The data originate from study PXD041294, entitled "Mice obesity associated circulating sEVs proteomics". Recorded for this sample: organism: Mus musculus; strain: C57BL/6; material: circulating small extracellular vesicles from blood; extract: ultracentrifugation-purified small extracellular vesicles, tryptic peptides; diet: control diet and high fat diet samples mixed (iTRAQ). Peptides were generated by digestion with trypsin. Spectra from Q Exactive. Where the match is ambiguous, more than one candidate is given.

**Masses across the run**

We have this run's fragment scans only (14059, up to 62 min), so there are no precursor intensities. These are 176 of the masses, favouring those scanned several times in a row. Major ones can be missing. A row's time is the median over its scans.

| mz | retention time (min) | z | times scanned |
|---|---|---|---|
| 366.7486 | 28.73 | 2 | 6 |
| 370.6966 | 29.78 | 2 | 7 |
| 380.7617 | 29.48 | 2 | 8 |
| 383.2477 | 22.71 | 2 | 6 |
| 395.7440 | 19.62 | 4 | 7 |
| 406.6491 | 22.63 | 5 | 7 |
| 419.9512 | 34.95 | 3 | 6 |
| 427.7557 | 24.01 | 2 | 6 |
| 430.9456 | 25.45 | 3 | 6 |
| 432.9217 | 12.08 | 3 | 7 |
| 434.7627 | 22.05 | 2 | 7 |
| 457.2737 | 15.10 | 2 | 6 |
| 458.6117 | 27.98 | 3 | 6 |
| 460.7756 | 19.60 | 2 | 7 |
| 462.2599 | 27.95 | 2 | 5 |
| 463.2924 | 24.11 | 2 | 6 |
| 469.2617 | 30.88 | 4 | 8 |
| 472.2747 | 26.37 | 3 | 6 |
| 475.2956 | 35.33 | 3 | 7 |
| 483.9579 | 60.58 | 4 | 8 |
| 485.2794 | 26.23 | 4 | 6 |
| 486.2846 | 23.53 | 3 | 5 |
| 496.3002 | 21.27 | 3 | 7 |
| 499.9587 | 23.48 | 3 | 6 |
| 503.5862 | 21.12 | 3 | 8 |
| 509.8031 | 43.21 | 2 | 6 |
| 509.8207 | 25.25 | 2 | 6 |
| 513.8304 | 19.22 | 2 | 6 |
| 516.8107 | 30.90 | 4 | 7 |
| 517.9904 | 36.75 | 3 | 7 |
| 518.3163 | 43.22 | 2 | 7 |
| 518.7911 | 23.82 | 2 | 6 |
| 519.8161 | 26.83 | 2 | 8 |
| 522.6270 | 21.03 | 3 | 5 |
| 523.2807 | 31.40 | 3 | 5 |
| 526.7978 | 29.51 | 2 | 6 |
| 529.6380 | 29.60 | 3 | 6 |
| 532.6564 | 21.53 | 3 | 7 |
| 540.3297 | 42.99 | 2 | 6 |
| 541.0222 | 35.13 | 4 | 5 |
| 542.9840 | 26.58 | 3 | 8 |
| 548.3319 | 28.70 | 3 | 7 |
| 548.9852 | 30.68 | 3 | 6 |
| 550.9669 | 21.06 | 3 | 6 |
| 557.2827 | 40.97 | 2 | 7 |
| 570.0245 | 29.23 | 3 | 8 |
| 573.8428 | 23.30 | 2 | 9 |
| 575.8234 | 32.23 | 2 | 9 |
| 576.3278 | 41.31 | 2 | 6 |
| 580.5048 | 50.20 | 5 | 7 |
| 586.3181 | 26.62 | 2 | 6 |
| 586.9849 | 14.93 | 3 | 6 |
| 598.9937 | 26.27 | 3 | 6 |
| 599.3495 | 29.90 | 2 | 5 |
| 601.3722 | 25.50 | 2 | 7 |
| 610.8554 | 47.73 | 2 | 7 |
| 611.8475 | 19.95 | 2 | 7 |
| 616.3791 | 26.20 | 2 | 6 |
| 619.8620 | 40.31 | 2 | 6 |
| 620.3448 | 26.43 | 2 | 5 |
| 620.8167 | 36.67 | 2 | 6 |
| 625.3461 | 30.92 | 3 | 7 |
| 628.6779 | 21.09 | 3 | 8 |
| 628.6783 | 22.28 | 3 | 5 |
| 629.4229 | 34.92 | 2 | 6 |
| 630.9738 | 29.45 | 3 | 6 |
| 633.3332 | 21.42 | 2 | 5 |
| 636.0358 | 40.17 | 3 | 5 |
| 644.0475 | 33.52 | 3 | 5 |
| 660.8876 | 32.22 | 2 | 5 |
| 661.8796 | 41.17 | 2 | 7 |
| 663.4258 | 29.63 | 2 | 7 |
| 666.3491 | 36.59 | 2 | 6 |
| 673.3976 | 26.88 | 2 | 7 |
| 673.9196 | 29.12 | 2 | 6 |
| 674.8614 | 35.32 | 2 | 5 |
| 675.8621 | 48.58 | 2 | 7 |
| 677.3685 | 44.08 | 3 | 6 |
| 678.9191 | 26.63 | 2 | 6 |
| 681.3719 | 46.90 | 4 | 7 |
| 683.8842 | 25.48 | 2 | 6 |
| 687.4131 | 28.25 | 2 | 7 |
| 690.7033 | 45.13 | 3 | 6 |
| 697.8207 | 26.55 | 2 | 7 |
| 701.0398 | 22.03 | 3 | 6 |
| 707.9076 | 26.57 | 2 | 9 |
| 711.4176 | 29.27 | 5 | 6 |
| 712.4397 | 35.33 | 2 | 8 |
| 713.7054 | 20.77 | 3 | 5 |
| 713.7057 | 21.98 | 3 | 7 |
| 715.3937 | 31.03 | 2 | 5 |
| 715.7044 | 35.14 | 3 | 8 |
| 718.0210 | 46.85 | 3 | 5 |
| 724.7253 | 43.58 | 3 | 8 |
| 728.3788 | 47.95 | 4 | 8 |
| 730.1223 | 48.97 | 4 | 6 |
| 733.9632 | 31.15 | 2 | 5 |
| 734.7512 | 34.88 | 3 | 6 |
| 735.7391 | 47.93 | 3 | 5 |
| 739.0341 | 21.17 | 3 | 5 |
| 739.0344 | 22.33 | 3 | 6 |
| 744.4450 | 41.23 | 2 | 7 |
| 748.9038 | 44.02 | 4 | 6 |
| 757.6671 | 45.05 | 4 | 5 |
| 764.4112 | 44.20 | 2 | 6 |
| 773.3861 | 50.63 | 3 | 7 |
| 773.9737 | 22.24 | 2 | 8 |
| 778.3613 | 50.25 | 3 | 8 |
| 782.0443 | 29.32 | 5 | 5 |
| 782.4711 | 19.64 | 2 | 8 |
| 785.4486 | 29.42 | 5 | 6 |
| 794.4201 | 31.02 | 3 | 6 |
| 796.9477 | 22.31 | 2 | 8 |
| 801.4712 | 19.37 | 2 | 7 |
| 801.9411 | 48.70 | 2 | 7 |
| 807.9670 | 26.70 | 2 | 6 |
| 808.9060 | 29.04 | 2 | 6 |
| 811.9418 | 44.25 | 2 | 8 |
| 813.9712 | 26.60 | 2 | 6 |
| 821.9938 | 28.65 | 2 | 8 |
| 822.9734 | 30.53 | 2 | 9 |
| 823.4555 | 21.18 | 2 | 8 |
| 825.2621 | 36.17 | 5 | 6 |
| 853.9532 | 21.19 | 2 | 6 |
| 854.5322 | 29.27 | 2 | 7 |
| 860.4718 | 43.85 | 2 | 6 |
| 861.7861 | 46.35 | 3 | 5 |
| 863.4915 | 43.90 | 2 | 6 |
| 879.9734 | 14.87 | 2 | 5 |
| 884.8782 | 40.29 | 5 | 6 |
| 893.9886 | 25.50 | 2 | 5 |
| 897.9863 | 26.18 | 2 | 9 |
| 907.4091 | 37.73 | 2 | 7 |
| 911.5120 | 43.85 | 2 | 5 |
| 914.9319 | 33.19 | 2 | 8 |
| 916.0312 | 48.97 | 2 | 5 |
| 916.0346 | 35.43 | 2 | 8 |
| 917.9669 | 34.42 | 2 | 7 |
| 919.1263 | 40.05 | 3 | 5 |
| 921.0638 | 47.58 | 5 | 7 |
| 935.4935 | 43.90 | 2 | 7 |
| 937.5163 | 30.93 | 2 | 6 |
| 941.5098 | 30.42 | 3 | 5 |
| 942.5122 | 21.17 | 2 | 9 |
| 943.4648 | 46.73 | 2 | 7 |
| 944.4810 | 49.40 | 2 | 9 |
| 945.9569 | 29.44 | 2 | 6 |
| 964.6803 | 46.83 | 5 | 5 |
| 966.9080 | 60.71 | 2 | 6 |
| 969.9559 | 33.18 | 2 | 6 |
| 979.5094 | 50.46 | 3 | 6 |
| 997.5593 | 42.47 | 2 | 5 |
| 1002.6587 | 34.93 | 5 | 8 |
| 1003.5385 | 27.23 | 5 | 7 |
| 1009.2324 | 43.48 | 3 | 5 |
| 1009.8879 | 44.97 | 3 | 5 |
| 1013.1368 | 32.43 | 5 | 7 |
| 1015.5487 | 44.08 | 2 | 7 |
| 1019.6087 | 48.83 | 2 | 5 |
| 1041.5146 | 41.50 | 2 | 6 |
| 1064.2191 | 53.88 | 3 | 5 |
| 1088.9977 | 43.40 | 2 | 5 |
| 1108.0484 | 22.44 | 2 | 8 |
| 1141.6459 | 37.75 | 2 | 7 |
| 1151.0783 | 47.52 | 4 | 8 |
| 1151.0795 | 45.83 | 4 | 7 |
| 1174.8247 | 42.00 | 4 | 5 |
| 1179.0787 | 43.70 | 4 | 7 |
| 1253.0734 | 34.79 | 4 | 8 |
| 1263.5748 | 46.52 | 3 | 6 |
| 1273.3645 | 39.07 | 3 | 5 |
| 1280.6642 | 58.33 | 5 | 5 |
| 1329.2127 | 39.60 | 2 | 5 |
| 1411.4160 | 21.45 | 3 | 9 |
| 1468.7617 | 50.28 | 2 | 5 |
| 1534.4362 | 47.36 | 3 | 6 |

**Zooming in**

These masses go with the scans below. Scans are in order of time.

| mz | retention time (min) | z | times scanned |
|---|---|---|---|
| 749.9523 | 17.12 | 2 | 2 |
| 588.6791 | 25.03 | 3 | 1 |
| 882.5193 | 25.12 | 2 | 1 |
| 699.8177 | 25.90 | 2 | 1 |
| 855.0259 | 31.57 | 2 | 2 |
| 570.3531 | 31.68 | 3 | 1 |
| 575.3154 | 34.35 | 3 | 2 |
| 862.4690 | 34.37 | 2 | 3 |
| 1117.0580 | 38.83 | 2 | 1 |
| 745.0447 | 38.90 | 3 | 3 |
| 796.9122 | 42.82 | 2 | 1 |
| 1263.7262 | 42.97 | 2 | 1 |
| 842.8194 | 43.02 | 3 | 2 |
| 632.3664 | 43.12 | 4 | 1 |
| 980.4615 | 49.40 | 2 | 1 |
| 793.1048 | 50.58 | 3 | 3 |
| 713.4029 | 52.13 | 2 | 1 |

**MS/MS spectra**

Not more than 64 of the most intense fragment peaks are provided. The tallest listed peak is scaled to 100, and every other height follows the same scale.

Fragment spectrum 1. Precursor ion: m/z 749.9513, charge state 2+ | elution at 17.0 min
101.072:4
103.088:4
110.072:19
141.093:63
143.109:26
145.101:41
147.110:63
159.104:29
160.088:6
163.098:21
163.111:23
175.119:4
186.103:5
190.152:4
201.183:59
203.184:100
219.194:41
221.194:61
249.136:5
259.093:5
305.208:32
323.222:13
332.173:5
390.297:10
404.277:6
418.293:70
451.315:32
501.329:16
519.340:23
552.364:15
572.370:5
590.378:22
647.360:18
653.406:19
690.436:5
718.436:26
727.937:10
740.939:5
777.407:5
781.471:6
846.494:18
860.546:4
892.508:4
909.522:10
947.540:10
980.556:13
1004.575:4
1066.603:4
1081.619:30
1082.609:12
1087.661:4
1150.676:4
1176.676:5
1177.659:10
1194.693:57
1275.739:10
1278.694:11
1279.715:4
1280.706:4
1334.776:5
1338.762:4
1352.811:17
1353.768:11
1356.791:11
Interpreted peaks: 451.315 y1 +K[iTRAQ8plex], 552.364 y2 +T, 653.406 y3 +T, 781.471 y4 +Q, 909.522 y5 +Q, 980.556 y6 +A, 1081.619 y7 +T, 418.293 b1 +[iTRAQ8plex]-L, 519.340 b2 +T, 590.378 b3 +A, 718.436 b4 +Q, 846.494 b5 +Q, 947.540 b6 +T, 892.508 y5-NH3, 501.329 b2-H2O, 572.370 b3-H2O, 390.297 a1, 690.436 a4, 740.939 precursor-H2O++, 101.072 Q immonium, 305.208 cleaved tag
Leading candidate: [iTRAQ8plex]-LTAQQTTK[iTRAQ8plex] [0.99]

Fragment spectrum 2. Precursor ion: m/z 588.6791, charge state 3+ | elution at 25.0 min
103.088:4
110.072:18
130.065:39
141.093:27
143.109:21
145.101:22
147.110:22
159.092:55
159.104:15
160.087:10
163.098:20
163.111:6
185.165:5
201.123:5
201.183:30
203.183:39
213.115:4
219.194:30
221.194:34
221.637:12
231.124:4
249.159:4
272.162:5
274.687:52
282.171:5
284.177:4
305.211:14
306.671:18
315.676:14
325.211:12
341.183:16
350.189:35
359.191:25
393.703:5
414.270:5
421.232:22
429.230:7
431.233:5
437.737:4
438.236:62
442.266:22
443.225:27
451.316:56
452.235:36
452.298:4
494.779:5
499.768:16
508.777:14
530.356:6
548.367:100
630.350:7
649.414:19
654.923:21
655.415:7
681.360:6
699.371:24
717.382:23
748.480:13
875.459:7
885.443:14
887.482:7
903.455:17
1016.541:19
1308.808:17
Interpreted peaks: 451.316 y1 +K[iTRAQ8plex], 548.367 y2 +P, 274.687 y2++, 649.414 y3 +T, 325.211 y3++, 748.480 y4 +V, 442.266 b1 +[iTRAQ8plex]-H, 221.637 b1++, 272.162 b2++ +T, 630.350 b3 +S, 315.676 b3++, 717.382 b4 +S, 359.191 b4++, 903.455 b5 +W, 452.235 b5++, 1016.541 b6 +L, 508.777 b6++, 530.356 y2-H2O, 306.671 b3-H2O++, 699.371 b4-H2O, 350.189 b4-H2O++, 885.443 b5-H2O, 443.225 b5-H2O++, 499.768 b6-H2O++, 414.270 a1, 875.459 a5, 201.123 int VT, 110.072 H immonium, 159.092 W immonium, 305.211 cleaved tag
Leading candidate: [iTRAQ8plex]-HTSSWLVTPK[iTRAQ8plex] [0.99]

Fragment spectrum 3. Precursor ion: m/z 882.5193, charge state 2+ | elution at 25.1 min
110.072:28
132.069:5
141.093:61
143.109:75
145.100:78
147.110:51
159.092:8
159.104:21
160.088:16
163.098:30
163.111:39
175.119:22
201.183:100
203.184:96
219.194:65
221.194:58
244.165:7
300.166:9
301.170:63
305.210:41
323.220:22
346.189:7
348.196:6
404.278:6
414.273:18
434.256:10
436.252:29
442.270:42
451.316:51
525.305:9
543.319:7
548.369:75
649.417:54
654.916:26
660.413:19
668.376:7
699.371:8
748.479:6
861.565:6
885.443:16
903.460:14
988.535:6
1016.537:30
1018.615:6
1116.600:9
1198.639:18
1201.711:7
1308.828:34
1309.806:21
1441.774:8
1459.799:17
The same neutral mass as scan 2, in a different charge state and at about the same time. The peaks in common include scan 2's b1, b5, b6, y1, y2, y3 and y4.
Interpreted peaks: 451.316 y1 +K[iTRAQ8plex], 548.369 y2 +P, 649.417 y3 +T, 748.479 y4 +V, 861.565 y5 +L, 442.270 b1 +[iTRAQ8plex]-H, 543.319 b2 +T, 903.460 b5 +SSW, 1016.537 b6 +L, 525.305 b2-H2O, 699.371 b4-H2O, 885.443 b5-H2O, 1198.639 b8-H2O, 414.273 a1, 110.072 H immonium, 159.092 W immonium, 305.210 cleaved tag
Leading candidate: [iTRAQ8plex]-HTSSWLVTPK[iTRAQ8plex] [0.99]

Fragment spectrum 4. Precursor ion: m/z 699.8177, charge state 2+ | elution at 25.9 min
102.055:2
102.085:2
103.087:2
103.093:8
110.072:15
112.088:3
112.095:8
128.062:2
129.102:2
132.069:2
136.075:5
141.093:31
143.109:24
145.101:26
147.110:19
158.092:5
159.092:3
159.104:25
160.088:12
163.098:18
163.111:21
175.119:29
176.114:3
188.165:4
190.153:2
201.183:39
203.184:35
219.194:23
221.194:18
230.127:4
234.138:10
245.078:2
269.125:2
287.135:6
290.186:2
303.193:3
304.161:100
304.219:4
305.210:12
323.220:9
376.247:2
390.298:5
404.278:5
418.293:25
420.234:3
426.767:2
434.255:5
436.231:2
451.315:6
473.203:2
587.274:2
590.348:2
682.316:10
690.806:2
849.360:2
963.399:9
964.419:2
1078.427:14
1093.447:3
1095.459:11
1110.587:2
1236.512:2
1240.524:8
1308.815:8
Interpreted peaks: no ion series assigned
Leading candidate: unassigned

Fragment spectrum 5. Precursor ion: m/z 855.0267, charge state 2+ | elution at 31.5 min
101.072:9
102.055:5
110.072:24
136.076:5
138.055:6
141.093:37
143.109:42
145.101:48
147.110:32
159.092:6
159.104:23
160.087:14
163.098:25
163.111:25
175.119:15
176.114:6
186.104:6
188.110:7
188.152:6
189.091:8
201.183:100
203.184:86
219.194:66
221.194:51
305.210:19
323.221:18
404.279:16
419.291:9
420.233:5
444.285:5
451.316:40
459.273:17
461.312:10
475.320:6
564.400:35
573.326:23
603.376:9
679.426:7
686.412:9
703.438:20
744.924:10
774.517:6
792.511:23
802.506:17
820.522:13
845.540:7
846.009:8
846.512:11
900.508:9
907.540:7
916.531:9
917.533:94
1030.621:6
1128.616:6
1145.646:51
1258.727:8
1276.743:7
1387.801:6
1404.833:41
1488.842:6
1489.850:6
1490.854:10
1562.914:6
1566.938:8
Interpreted peaks: 451.316 y1 +K[iTRAQ8plex], 564.400 y2 +I, 679.426 y3 +D, 792.511 y4 +I, 907.540 y5 +D, 461.312 b1 +[iTRAQ8plex]-R, 703.438 b3 +LE, 802.506 b4 +V, 917.533 b5 +D, 459.273 b5++, 1030.621 b6 +I, 1145.646 b7 +D, 573.326 b7++, 1258.727 b8 +I, 686.412 b3-NH3, 900.508 b5-NH3, 1128.616 b7-NH3, 774.517 a4, 846.009 precursor-H2O++, 846.512 precursor-NH3++, 102.055 E immonium, 305.210 cleaved tag
Leading candidate: [iTRAQ8plex]-RLEVDIDIK[iTRAQ8plex] [0.99]

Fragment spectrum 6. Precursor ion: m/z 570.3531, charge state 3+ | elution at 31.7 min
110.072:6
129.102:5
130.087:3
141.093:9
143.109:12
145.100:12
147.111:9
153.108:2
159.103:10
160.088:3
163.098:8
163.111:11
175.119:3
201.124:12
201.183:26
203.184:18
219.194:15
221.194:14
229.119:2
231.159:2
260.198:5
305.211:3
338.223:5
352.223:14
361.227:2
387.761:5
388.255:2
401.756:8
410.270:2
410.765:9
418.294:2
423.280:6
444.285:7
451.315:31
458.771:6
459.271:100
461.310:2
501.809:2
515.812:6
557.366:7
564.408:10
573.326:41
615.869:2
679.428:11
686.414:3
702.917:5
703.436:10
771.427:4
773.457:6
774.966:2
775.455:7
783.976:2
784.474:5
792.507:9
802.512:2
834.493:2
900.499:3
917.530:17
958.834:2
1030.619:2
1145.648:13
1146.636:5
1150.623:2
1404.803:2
Same neutral mass as scan 5, in a different charge state and at about the same time. The peaks in common include scan 5's b5++, b6, b7, b7++, y1, y2, y3 and y4.
Interpreted peaks: 451.315 y1 +K[iTRAQ8plex], 564.408 y2 +I, 679.428 y3 +D, 792.507 y4 +I, 461.310 b1 +[iTRAQ8plex]-R, 231.159 b1++, 703.436 b3 +LE, 352.223 b3++, 802.512 b4 +V, 401.756 b4++, 917.530 b5 +D, 459.271 b5++, 1030.619 b6 +I, 515.812 b6++, 1145.648 b7 +D, 573.326 b7++, 615.869 y8-H2O++, 557.366 b2-NH3, 686.414 b3-NH3, 900.499 b5-NH3, 201.124 int EV-CO, 229.119 int EV, 305.211 cleaved tag
Leading candidate: [iTRAQ8plex]-RLEVDIDIK[iTRAQ8plex] [0.99]

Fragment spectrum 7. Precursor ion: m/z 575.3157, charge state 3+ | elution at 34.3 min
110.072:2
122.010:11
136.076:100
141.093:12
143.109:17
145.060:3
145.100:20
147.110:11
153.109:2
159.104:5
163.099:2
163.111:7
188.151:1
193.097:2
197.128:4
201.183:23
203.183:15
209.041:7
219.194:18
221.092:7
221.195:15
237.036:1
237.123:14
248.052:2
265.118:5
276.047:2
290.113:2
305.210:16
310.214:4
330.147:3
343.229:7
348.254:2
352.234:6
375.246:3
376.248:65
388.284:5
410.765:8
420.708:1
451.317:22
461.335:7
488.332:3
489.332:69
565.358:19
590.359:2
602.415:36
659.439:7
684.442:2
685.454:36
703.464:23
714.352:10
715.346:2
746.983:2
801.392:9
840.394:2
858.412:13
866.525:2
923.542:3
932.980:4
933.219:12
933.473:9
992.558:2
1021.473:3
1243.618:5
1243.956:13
Interpreted peaks: 451.317 y1 +K[+304.2054], 565.358 y2 +N, 714.352 y3 +C[+45.9877], 801.392 y4 +S, 858.412 y5 +G, 1021.473 y6 +Y, 376.248 b1 +[+304.2054]-A, 489.332 b2 +L, 602.415 b3 +L, 703.464 b4 +T, 866.525 b5 +Y, 923.542 b6 +G, 840.394 y5-H2O, 420.708 y5-H2O++, 685.454 b4-H2O, 992.558 b7-H2O, 348.254 a1, 461.335 a2, 145.060 int GS, 193.097 int YG-CO, 209.041 int SC[+45.9877]-CO, 221.092 int YG, 237.036 int SC[+45.9877], 237.123 int TY-CO, 265.118 int TY, 136.076 Y immonium, 305.210 cleaved tag
Leading candidate: [+304.2054]-ALLTYGSC[+45.9877]NK[+304.2054] [0.90]

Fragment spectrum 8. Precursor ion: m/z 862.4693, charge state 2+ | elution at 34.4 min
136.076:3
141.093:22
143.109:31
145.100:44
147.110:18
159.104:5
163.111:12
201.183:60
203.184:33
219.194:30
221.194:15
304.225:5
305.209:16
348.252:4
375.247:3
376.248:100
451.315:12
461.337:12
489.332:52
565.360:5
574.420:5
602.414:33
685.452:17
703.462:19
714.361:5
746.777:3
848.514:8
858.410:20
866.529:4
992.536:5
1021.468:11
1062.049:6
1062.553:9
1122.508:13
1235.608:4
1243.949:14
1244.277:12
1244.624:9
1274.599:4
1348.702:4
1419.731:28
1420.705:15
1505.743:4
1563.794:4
Same neutral mass as scan 7, in a different charge state and at about the same time. The peaks in common include that scan's b3, b4, b5, y1, y2, y3, y5 and y6.
Interpreted peaks: 451.315 y1 +K[+304.2054], 565.360 y2 +N, 714.361 y3 +C[+45.9877], 858.410 y5 +GS, 1021.468 y6 +Y, 1122.508 y7 +T, 1235.608 y8 +L, 1348.702 y9 +L, 376.248 b1 +[+304.2054]-A, 489.332 b2 +L, 602.414 b3 +L, 703.462 b4 +T, 866.529 b5 +Y, 685.452 b4-H2O, 848.514 b5-H2O, 348.252 a1, 461.337 a2, 574.420 a3, 136.076 Y immonium, 305.209 cleaved tag
Leading candidate: [+304.2054]-ALLTYGSC[+45.9877]NK[+304.2054] [0.90]

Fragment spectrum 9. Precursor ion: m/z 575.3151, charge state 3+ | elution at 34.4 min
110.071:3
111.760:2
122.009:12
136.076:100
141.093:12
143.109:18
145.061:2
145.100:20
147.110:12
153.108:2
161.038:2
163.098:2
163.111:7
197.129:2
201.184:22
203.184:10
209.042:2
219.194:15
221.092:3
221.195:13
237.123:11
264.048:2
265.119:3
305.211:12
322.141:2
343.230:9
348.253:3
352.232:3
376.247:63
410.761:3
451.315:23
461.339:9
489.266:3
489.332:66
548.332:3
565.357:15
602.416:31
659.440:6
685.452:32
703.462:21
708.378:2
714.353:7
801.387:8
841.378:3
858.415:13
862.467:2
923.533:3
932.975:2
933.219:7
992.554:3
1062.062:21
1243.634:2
Same neutral mass as scan 8, at another charge and at about the same time. Shared peaks include scan 8's b1, b2, b3, b4, y1, y2, y3 and y5.
Interpreted peaks: 451.315 y1 +K[+304.2054], 565.357 y2 +N, 714.353 y3 +C[+45.9877], 801.387 y4 +S, 858.415 y5 +G, 376.247 b1 +[+304.2054]-A, 489.332 b2 +L, 602.416 b3 +L, 703.462 b4 +T, 548.332 y2-NH3, 841.378 y5-NH3, 685.452 b4-H2O, 992.554 b7-H2O, 348.253 a1, 461.339 a2, 862.467 precursor++, 145.061 int GS, 221.092 int YG, 237.123 int TY-CO, 264.048 int C[+45.9877]N, 265.119 int TY, 136.076 Y immonium, 305.211 cleaved tag
Leading candidate: [+304.2054]-ALLTYGSC[+45.9877]NK[+304.2054] [0.90]

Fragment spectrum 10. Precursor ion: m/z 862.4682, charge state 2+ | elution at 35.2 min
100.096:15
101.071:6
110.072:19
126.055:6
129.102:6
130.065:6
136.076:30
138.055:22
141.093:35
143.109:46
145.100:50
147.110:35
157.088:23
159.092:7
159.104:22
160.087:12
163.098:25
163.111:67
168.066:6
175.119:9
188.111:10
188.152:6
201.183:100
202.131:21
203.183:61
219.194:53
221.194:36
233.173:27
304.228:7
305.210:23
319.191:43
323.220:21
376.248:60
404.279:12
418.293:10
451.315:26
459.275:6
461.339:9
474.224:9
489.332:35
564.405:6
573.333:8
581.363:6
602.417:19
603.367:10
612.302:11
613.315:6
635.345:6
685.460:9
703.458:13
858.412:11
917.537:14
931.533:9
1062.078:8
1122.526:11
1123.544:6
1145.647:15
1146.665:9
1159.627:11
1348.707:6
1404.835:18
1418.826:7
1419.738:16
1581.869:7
The same neutral mass as scan 9, in a different charge state. The peaks in common include that scan's b1, b2, b3, b4, y1 and y5.
Interpreted peaks: 451.315 y1 +K[+304.2054], 858.412 y5, 1122.526 y7 +TY, 1348.707 y9 +LL, 376.248 b1 +[+304.2054]-A, 489.332 b2 +L, 602.417 b3 +L, 703.458 b4 +T, 685.460 b4-H2O, 461.339 a2, 136.076 Y immonium, 305.210 cleaved tag
Leading candidate: [+304.2054]-ALLTYGSC[+45.9877]NK[+304.2054] [0.90]

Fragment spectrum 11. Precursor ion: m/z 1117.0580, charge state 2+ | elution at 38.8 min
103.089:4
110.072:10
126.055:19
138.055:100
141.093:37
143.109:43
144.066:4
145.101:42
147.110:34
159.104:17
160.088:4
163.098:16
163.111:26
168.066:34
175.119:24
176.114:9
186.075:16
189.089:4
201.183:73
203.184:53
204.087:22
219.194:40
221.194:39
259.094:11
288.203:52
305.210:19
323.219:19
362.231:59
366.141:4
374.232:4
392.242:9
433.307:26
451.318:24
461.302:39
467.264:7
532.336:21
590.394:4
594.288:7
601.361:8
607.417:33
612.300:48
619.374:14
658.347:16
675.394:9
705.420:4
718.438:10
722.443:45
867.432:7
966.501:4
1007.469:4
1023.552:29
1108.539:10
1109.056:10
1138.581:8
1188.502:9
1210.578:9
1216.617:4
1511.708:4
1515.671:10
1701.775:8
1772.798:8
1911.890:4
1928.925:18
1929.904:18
Interpreted peaks: 451.318 y1 +K[+304.2054], 607.417 y2 +R, 722.443 y3 +N[+0.9840], 1023.552 y5 +WN[+0.9840], 1138.581 y6 +D, 1515.671 y9 +C[+45.9877]VE, 1701.775 y11 +SV, 1772.798 y12 +A, 362.231 b1 +[+304.2054]-G, 461.302 b2 +V, 532.336 b3 +A, 619.374 b4 +S, 718.438 b5 +V, 867.432 b6 +C[+45.9877], 966.501 b7 +V, 1210.578 b9 +ED, 590.394 y2-NH3, 705.420 y3-NH3, 601.361 b4-H2O, 433.307 a2, 1108.539 precursor-NH3++, 305.210 cleaved tag
Leading candidate: [+304.2054]-GVASVC[+45.9877]VEDWN[+0.9840]N[+0.9840]RK[+304.2054] [0.90]

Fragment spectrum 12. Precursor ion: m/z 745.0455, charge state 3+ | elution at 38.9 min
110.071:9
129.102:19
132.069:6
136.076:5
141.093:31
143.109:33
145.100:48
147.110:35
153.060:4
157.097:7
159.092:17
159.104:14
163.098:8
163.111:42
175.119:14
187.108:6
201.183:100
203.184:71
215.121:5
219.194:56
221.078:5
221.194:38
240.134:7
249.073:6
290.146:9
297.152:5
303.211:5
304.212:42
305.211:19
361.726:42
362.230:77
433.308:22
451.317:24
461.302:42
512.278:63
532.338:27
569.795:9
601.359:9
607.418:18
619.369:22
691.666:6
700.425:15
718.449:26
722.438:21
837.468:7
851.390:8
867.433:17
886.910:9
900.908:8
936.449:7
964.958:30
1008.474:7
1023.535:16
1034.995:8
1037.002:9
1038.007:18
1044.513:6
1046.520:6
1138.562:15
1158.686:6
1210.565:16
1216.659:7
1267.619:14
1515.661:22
The same neutral mass as scan 11, at another charge and at about the same time. Recurring here: scan 11's b6, b9, y1, y2, y3, y5, y6 and y9.
Interpreted peaks: 451.317 y1 +K[+304.2054], 607.418 y2 +R, 304.212 y2++, 722.438 y3 +N[+0.9840], 361.726 y3++, 837.468 y4 +N[+0.9840], 1023.535 y5 +W, 512.278 y5++, 1138.562 y6 +D, 569.795 y6++, 1267.619 y7 +E, 1515.661 y9 +C[+45.9877]V, 851.390 y11++ +SV, 886.910 y12++ +A, 936.449 y13++ +V, 362.230 b1 +[+304.2054]-G, 461.302 b2 +V, 532.338 b3 +A, 619.369 b4 +S, 718.449 b5 +V, 867.433 b6 +C[+45.9877], 1210.565 b9 +VED, 601.359 b4-H2O, 700.425 b5-H2O, 433.308 a2, 187.108 int SV, 221.078 int VC[+45.9877]-CO, 249.073 int VC[+45.9877], 159.092 W immonium, 305.211 cleaved tag
Leading candidate: [+304.2054]-GVASVC[+45.9877]VEDWN[+0.9840]N[+0.9840]RK[+304.2054] [0.90]

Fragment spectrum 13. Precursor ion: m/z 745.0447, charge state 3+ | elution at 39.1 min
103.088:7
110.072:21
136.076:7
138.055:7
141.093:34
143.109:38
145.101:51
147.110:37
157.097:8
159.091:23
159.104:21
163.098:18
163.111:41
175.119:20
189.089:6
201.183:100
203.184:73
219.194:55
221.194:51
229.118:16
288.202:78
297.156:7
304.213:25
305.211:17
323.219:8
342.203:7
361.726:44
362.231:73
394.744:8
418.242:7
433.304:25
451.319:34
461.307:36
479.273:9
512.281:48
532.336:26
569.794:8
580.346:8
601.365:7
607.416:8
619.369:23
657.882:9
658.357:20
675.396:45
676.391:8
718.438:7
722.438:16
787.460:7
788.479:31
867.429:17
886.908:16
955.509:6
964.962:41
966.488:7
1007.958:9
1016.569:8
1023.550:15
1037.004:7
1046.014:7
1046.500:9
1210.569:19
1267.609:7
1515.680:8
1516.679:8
Same precursor as scan 12 and at about the same time. The peaks in common include that scan's y3, y3++, y5, y5++, y6++, y7, y9 and y12++.
Interpreted peaks: 451.319 y1 +K[+304.2054], 607.416 y2 +R, 304.213 y2++, 722.438 y3 +N[+0.9840], 361.726 y3++, 1023.550 y5 +WN[+0.9840], 512.281 y5++, 569.794 y6++ +D, 1267.609 y7 +E, 1515.680 y9 +C[+45.9877]V, 886.908 y12++ +ASV, 362.231 b1 +[+304.2054]-G, 461.307 b2 +V, 532.336 b3 +A, 619.369 b4 +S, 718.438 b5 +V, 867.429 b6 +C[+45.9877], 966.488 b7 +V, 1210.569 b9 +ED, 601.365 b4-H2O, 433.304 a2, 159.091 W immonium, 305.211 cleaved tag, 1516.679 y9 M+1
Leading candidate: [+304.2054]-GVASVC[+45.9877]VEDWN[+0.9840]N[+0.9840]RK[+304.2054] [0.90]

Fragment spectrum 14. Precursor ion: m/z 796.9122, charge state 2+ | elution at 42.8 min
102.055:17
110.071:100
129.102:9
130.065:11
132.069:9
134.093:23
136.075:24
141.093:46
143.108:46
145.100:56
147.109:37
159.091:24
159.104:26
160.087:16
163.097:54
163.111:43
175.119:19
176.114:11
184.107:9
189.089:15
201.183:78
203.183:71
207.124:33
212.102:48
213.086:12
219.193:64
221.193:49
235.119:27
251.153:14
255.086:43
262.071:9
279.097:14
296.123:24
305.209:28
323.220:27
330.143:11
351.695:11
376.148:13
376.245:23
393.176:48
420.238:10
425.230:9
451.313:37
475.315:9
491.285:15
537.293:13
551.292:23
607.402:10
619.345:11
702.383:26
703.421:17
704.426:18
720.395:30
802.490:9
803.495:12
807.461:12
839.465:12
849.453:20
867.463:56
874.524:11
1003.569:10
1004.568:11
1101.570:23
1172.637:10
Interpreted peaks: 296.123 y2 +NY, 393.176 y3 +P, 491.285 b1 +[iTRAQ8plex]-W, 619.345 b3 +GA, 720.395 b4 +T, 867.463 b5 +F, 1101.570 b7 +PH, 551.292 b7++, 279.097 y2-NH3, 376.148 y3-NH3, 702.383 b4-H2O, 849.453 b5-H2O, 839.465 a5, 110.071 H immonium, 136.075 Y immonium, 159.091 W immonium, 305.209 cleaved tag
Leading candidate: [iTRAQ8plex]-WGATFPHVPNY [0.99]

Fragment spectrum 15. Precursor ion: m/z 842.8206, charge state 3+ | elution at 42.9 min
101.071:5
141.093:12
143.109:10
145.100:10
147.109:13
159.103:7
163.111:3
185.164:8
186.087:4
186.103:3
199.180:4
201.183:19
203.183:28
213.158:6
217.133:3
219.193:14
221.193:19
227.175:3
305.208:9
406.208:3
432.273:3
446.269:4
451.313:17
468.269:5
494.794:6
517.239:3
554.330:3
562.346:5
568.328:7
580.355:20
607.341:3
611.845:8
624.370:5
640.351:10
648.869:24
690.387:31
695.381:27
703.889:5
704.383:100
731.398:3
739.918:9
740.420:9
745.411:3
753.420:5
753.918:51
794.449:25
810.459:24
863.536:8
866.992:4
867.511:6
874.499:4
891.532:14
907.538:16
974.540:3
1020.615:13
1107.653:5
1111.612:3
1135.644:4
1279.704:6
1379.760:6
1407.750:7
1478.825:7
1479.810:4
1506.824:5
Interpreted peaks: 451.313 y1 +K[iTRAQ8plex], 580.355 y2 +E, 695.381 y3 +D, 794.449 y4 +V, 907.538 y5 +L, 1020.615 y6 +L, 468.269 b1 +[iTRAQ8plex]-Y, 624.370 b2 +R, 891.532 b5 +PGL, 446.269 b5++, 494.794 b6++ +P, 1135.644 b7 +F, 568.328 b7++, 611.845 b8++ +S, 1279.704 b9 +G, 640.351 b9++, 1407.750 b10 +Q, 704.383 b10++, 1506.824 b11 +V, 753.918 b11++, 810.459 b12++ +L, 866.992 b13++ +L, 562.346 y2-H2O, 607.341 b2-NH3, 874.499 b5-NH3, 745.411 b11-NH3++, 863.536 a5, 1107.653 a7, 1379.760 a10, 1478.825 a11, 185.164 int VL-CO, 186.087 int GQ, 199.180 int LL-CO, 213.158 int VL, 227.175 int LL, 517.239 int PFSGQ, 101.071 Q immonium, 305.208 cleaved tag
Leading candidate: [iTRAQ8plex]-YRPGLPFSGQVLLVDEK[iTRAQ8plex] [0.99]

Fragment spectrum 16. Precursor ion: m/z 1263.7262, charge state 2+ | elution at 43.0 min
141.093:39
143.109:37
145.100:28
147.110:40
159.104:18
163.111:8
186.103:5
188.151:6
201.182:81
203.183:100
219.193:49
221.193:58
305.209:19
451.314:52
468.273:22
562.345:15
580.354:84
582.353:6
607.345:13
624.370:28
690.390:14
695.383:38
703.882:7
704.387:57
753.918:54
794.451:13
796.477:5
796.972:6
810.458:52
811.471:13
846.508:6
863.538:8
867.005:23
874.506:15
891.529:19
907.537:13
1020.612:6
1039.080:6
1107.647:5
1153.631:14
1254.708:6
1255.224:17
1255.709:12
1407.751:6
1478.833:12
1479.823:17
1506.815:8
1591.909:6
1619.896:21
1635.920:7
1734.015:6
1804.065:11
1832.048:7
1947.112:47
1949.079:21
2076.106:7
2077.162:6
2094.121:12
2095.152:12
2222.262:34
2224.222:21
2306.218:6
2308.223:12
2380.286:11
The same neutral mass as scan 15, in a different charge state and at about the same time. The peaks in common include that scan's b12++, b13++, y1, y2, y3, y4, y5 and y6.
Interpreted peaks: 451.314 y1 +K[iTRAQ8plex], 580.354 y2 +E, 695.383 y3 +D, 794.451 y4 +V, 907.537 y5 +L, 1020.612 y6 +L, 1635.920 y12, 468.273 b1 +[iTRAQ8plex]-Y, 624.370 b2 +R, 891.529 b5 +PGL, 1407.751 b10, 704.387 b10++, 1506.815 b11 +V, 753.918 b11++, 1619.896 b12 +L, 810.458 b12++, 867.005 b13++ +L, 1832.048 b14 +V, 1947.112 b15 +D, 2076.106 b16 +E, 562.345 y2-H2O, 607.345 b2-NH3, 874.506 b5-NH3, 863.538 a5, 1478.833 a11, 1591.909 a12, 1804.065 a14, 1254.708 precursor-H2O++, 1255.224 precursor-NH3++, 305.209 cleaved tag, 1479.823 a11 M+1
Leading candidate: [iTRAQ8plex]-YRPGLPFSGQVLLVDEK[iTRAQ8plex] [0.99]

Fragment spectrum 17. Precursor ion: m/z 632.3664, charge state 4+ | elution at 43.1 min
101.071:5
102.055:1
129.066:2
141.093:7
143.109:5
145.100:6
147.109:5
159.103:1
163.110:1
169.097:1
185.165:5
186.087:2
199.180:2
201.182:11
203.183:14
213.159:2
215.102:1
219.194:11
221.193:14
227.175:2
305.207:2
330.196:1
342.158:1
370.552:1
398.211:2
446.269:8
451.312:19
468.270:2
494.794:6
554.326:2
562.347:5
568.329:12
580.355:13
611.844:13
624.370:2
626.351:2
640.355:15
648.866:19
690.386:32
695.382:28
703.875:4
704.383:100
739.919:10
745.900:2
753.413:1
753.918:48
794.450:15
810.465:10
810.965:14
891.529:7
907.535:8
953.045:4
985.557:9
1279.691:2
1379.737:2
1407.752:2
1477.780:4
Same neutral mass as scan 16, at another charge and at about the same time. Recurring here: scan 16's b10++, b11++, b12++, y1, y2, y3, y4 and y5.
Interpreted peaks: 451.312 y1 +K[iTRAQ8plex], 580.355 y2 +E, 695.382 y3 +D, 794.450 y4 +V, 907.535 y5 +L, 468.270 b1 +[iTRAQ8plex]-Y, 624.370 b2 +R, 891.529 b5 +PGL, 446.269 b5++, 494.794 b6++ +P, 568.329 b7++ +F, 611.844 b8++ +S, 1279.691 b9 +G, 640.355 b9++, 1407.752 b10 +Q, 704.383 b10++, 753.918 b11++ +V, 810.465 b12++ +L, 562.347 y2-H2O, 185.165 int VL-CO, 186.087 int GQ, 199.180 int LL-CO, 213.159 int VL, 215.102 int VD, 227.175 int LL, 101.071 Q immonium, 102.055 E immonium, 810.965 b12++ M+1
Leading candidate: [iTRAQ8plex]-YRPGLPFSGQVLLVDEK[iTRAQ8plex] [0.99]

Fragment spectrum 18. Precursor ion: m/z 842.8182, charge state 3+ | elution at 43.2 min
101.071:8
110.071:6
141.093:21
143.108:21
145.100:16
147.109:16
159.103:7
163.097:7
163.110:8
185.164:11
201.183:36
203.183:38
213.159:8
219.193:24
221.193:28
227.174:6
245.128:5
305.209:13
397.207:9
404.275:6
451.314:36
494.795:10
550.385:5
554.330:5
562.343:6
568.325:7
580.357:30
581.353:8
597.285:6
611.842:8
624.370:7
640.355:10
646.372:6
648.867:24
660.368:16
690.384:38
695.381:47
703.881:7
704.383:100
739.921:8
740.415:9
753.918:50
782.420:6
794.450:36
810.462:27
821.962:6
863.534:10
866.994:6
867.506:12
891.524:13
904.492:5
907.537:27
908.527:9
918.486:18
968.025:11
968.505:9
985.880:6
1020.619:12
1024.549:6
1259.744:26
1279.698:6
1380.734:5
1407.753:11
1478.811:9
The same neutral mass as scan 17, in a different charge state and at about the same time. Recurring here: scan 17's b10++, b11++, b12++, y1, y2, y3, y4 and y5.
Interpreted peaks: 451.314 y1 +K[iTRAQ8plex], 580.357 y2 +E, 695.381 y3 +D, 794.450 y4 +V, 907.537 y5 +L, 1020.619 y6 +L, 624.370 b2 +[iTRAQ8plex]-YR, 891.524 b5 +PGL, 494.795 b6++ +P, 568.325 b7++ +F, 611.842 b8++ +S, 1279.698 b9 +G, 640.355 b9++, 1407.753 b10 +Q, 704.383 b10++, 753.918 b11++ +V, 810.462 b12++ +L, 866.994 b13++ +L, 562.343 y2-H2O, 863.534 a5, 185.164 int VL-CO, 213.159 int VL, 227.174 int LL, 245.128 int PF, 101.071 Q immonium, 305.209 cleaved tag
Leading candidate: [iTRAQ8plex]-YRPGLPFSGQVLLVDEK[iTRAQ8plex] [0.99]

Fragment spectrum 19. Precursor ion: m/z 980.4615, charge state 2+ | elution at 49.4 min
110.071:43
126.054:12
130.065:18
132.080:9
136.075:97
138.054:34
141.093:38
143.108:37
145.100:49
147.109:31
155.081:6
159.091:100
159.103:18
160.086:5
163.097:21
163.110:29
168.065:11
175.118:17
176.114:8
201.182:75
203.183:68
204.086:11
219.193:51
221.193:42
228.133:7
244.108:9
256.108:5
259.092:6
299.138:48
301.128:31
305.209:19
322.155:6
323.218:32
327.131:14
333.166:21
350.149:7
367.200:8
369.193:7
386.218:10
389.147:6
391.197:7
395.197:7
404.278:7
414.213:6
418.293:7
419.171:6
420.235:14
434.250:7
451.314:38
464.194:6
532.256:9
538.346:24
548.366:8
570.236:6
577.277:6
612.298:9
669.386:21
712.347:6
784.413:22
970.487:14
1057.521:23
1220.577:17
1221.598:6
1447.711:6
Interpreted peaks: 451.314 y1 +K[iTRAQ8plex], 538.346 y2 +S, 669.386 y3 +M, 784.413 y4 +D, 970.487 y5 +W, 1057.521 y6 +S, 1220.577 y7 +Y, 1447.711 y10 +GGL, 327.131 b2 +YY, 570.236 b4 +WG, 299.138 a2, 228.133 int GGL, 301.128 int WGG, 391.197 int GGLY, 414.213 int WGGL, 136.075 Y immonium, 159.091 W immonium, 305.209 cleaved tag
Leading candidate: YYWGGLYSWDMSK[iTRAQ8plex] [0.99]

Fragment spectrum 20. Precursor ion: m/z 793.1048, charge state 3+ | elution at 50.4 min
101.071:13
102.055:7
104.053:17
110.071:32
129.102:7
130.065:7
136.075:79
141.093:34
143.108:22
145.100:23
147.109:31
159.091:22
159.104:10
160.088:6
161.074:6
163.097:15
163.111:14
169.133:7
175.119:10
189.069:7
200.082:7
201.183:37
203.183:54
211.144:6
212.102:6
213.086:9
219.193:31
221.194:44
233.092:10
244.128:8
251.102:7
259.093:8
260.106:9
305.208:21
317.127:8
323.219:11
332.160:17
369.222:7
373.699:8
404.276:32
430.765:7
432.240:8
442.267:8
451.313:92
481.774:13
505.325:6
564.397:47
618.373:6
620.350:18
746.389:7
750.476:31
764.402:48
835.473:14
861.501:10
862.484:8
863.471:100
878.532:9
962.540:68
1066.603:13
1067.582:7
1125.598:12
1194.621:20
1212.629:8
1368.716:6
Interpreted peaks: 451.313 y1 +K[iTRAQ8plex], 564.397 y2 +L, 750.476 y3 +W, 878.532 y4 +Q, 1066.603 y6 +GM, 404.276 b1 +[iTRAQ8plex]-V, 505.325 b2 +T, 620.350 b3 +D, 764.402 b5 +SG, 863.471 b6 +V, 962.540 b7 +V, 1125.598 b8 +Y, 1212.629 b9 +S, 1368.716 b11 +VG, 861.501 y4-NH3, 746.389 b5-H2O, 1194.621 b9-H2O, 835.473 a6, 161.074 int GM-CO, 189.069 int GM, 233.092 int YS-H2O, 244.128 int SGV, 251.102 int YS, 260.106 int MQ, 317.127 int GMQ, 101.071 Q immonium, 104.053 M immonium, 136.075 Y immonium, 159.091 W immonium, 305.208 cleaved tag
Leading candidate: [iTRAQ8plex]-VTDSGVVYSVGMQWLK[iTRAQ8plex] [0.99]

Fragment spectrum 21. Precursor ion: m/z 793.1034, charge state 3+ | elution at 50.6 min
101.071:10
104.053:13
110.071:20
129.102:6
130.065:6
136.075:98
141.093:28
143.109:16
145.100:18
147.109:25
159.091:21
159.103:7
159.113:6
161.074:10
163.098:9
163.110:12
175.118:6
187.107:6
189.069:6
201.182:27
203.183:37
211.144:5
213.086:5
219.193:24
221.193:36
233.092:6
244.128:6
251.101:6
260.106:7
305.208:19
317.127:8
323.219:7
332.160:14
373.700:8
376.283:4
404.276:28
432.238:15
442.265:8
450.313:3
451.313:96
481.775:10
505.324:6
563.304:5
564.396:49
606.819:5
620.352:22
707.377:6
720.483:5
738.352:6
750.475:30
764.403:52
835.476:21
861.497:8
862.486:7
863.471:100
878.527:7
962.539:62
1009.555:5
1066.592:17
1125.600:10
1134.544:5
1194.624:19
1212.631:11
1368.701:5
The same precursor as scan 20 and at about the same time. Recurring here: scan 20's b7, b8, b9, y1, y2, y3, y4 and y6.
Interpreted peaks: 451.313 y1 +K[iTRAQ8plex], 564.396 y2 +L, 750.475 y3 +W, 878.527 y4 +Q, 1066.592 y6 +GM, 404.276 b1 +[iTRAQ8plex]-V, 505.324 b2 +T, 620.352 b3 +D, 707.377 b4 +S, 764.403 b5 +G, 863.471 b6 +V, 962.539 b7 +V, 1125.600 b8 +Y, 1212.631 b9 +S, 861.497 y4-NH3, 1194.624 b9-H2O, 376.283 a1, 835.476 a6, 159.113 int SV-CO, 161.074 int GM-CO, 187.107 int SV, 189.069 int GM, 233.092 int YS-H2O, 244.128 int SGV, 251.101 int YS, 260.106 int MQ, 317.127 int GMQ, 101.071 Q immonium, 104.053 M immonium, 136.075 Y immonium, 159.091 W immonium, 305.208 cleaved tag
Leading candidate: [iTRAQ8plex]-VTDSGVVYSVGMQWLK[iTRAQ8plex] [0.99]

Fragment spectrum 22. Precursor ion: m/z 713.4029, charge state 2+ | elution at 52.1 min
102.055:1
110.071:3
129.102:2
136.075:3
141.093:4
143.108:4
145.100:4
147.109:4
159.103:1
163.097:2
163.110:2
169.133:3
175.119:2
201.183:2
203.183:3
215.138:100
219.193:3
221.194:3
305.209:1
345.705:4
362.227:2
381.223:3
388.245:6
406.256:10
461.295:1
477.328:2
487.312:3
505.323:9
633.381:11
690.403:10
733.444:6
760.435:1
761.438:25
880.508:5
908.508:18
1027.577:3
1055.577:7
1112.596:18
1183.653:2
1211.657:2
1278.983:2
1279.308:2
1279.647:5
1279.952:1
Interpreted peaks: 215.138 y2 +PV, 406.256 b1 +[iTRAQ8plex]-T, 505.323 b2 +V, 633.381 b3 +Q, 690.403 b4 +G, 761.438 b5 +A, 908.508 b6 +F, 1055.577 b7 +F, 1112.596 b8 +G, 1211.657 b9 +V, 487.312 b2-H2O, 477.328 a2, 733.444 a5, 880.508 a6, 1027.577 a7, 305.209 cleaved tag
Leading candidate: [iTRAQ8plex]-TVQGAFFGVPV [0.99]

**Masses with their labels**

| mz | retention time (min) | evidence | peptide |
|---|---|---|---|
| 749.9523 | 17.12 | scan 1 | [iTRAQ8plex]-LTAQQTTK[iTRAQ8plex] |
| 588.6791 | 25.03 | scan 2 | [iTRAQ8plex]-HTSSWLVTPK[iTRAQ8plex] |
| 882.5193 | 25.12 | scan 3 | [iTRAQ8plex]-HTSSWLVTPK[iTRAQ8plex] |
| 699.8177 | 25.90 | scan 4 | unknown |
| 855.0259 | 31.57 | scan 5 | [iTRAQ8plex]-RLEVDIDIK[iTRAQ8plex] |
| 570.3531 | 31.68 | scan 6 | [iTRAQ8plex]-RLEVDIDIK[iTRAQ8plex] |
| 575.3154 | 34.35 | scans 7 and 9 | [+304.2054]-ALLTYGSC[+45.9877]NK[+304.2054] |
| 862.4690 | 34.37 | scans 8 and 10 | [+304.2054]-ALLTYGSC[+45.9877]NK[+304.2054] |
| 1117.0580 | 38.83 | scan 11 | [+304.2054]-GVASVC[+45.9877]VEDWN[+0.9840]N[+0.9840]RK[+304.2054] |
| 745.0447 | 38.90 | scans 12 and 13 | [+304.2054]-GVASVC[+45.9877]VEDWN[+0.9840]N[+0.9840]RK[+304.2054] |
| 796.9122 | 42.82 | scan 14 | [iTRAQ8plex]-WGATFPHVPNY |
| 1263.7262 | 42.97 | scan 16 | [iTRAQ8plex]-YRPGLPFSGQVLLVDEK[iTRAQ8plex] |
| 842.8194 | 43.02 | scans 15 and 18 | [iTRAQ8plex]-YRPGLPFSGQVLLVDEK[iTRAQ8plex] |
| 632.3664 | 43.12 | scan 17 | [iTRAQ8plex]-YRPGLPFSGQVLLVDEK[iTRAQ8plex] |
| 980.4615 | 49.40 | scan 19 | YYWGGLYSWDMSK[iTRAQ8plex] |
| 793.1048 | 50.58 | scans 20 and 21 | [iTRAQ8plex]-VTDSGVVYSVGMQWLK[iTRAQ8plex] |
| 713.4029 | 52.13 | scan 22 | [iTRAQ8plex]-TVQGAFFGVPV |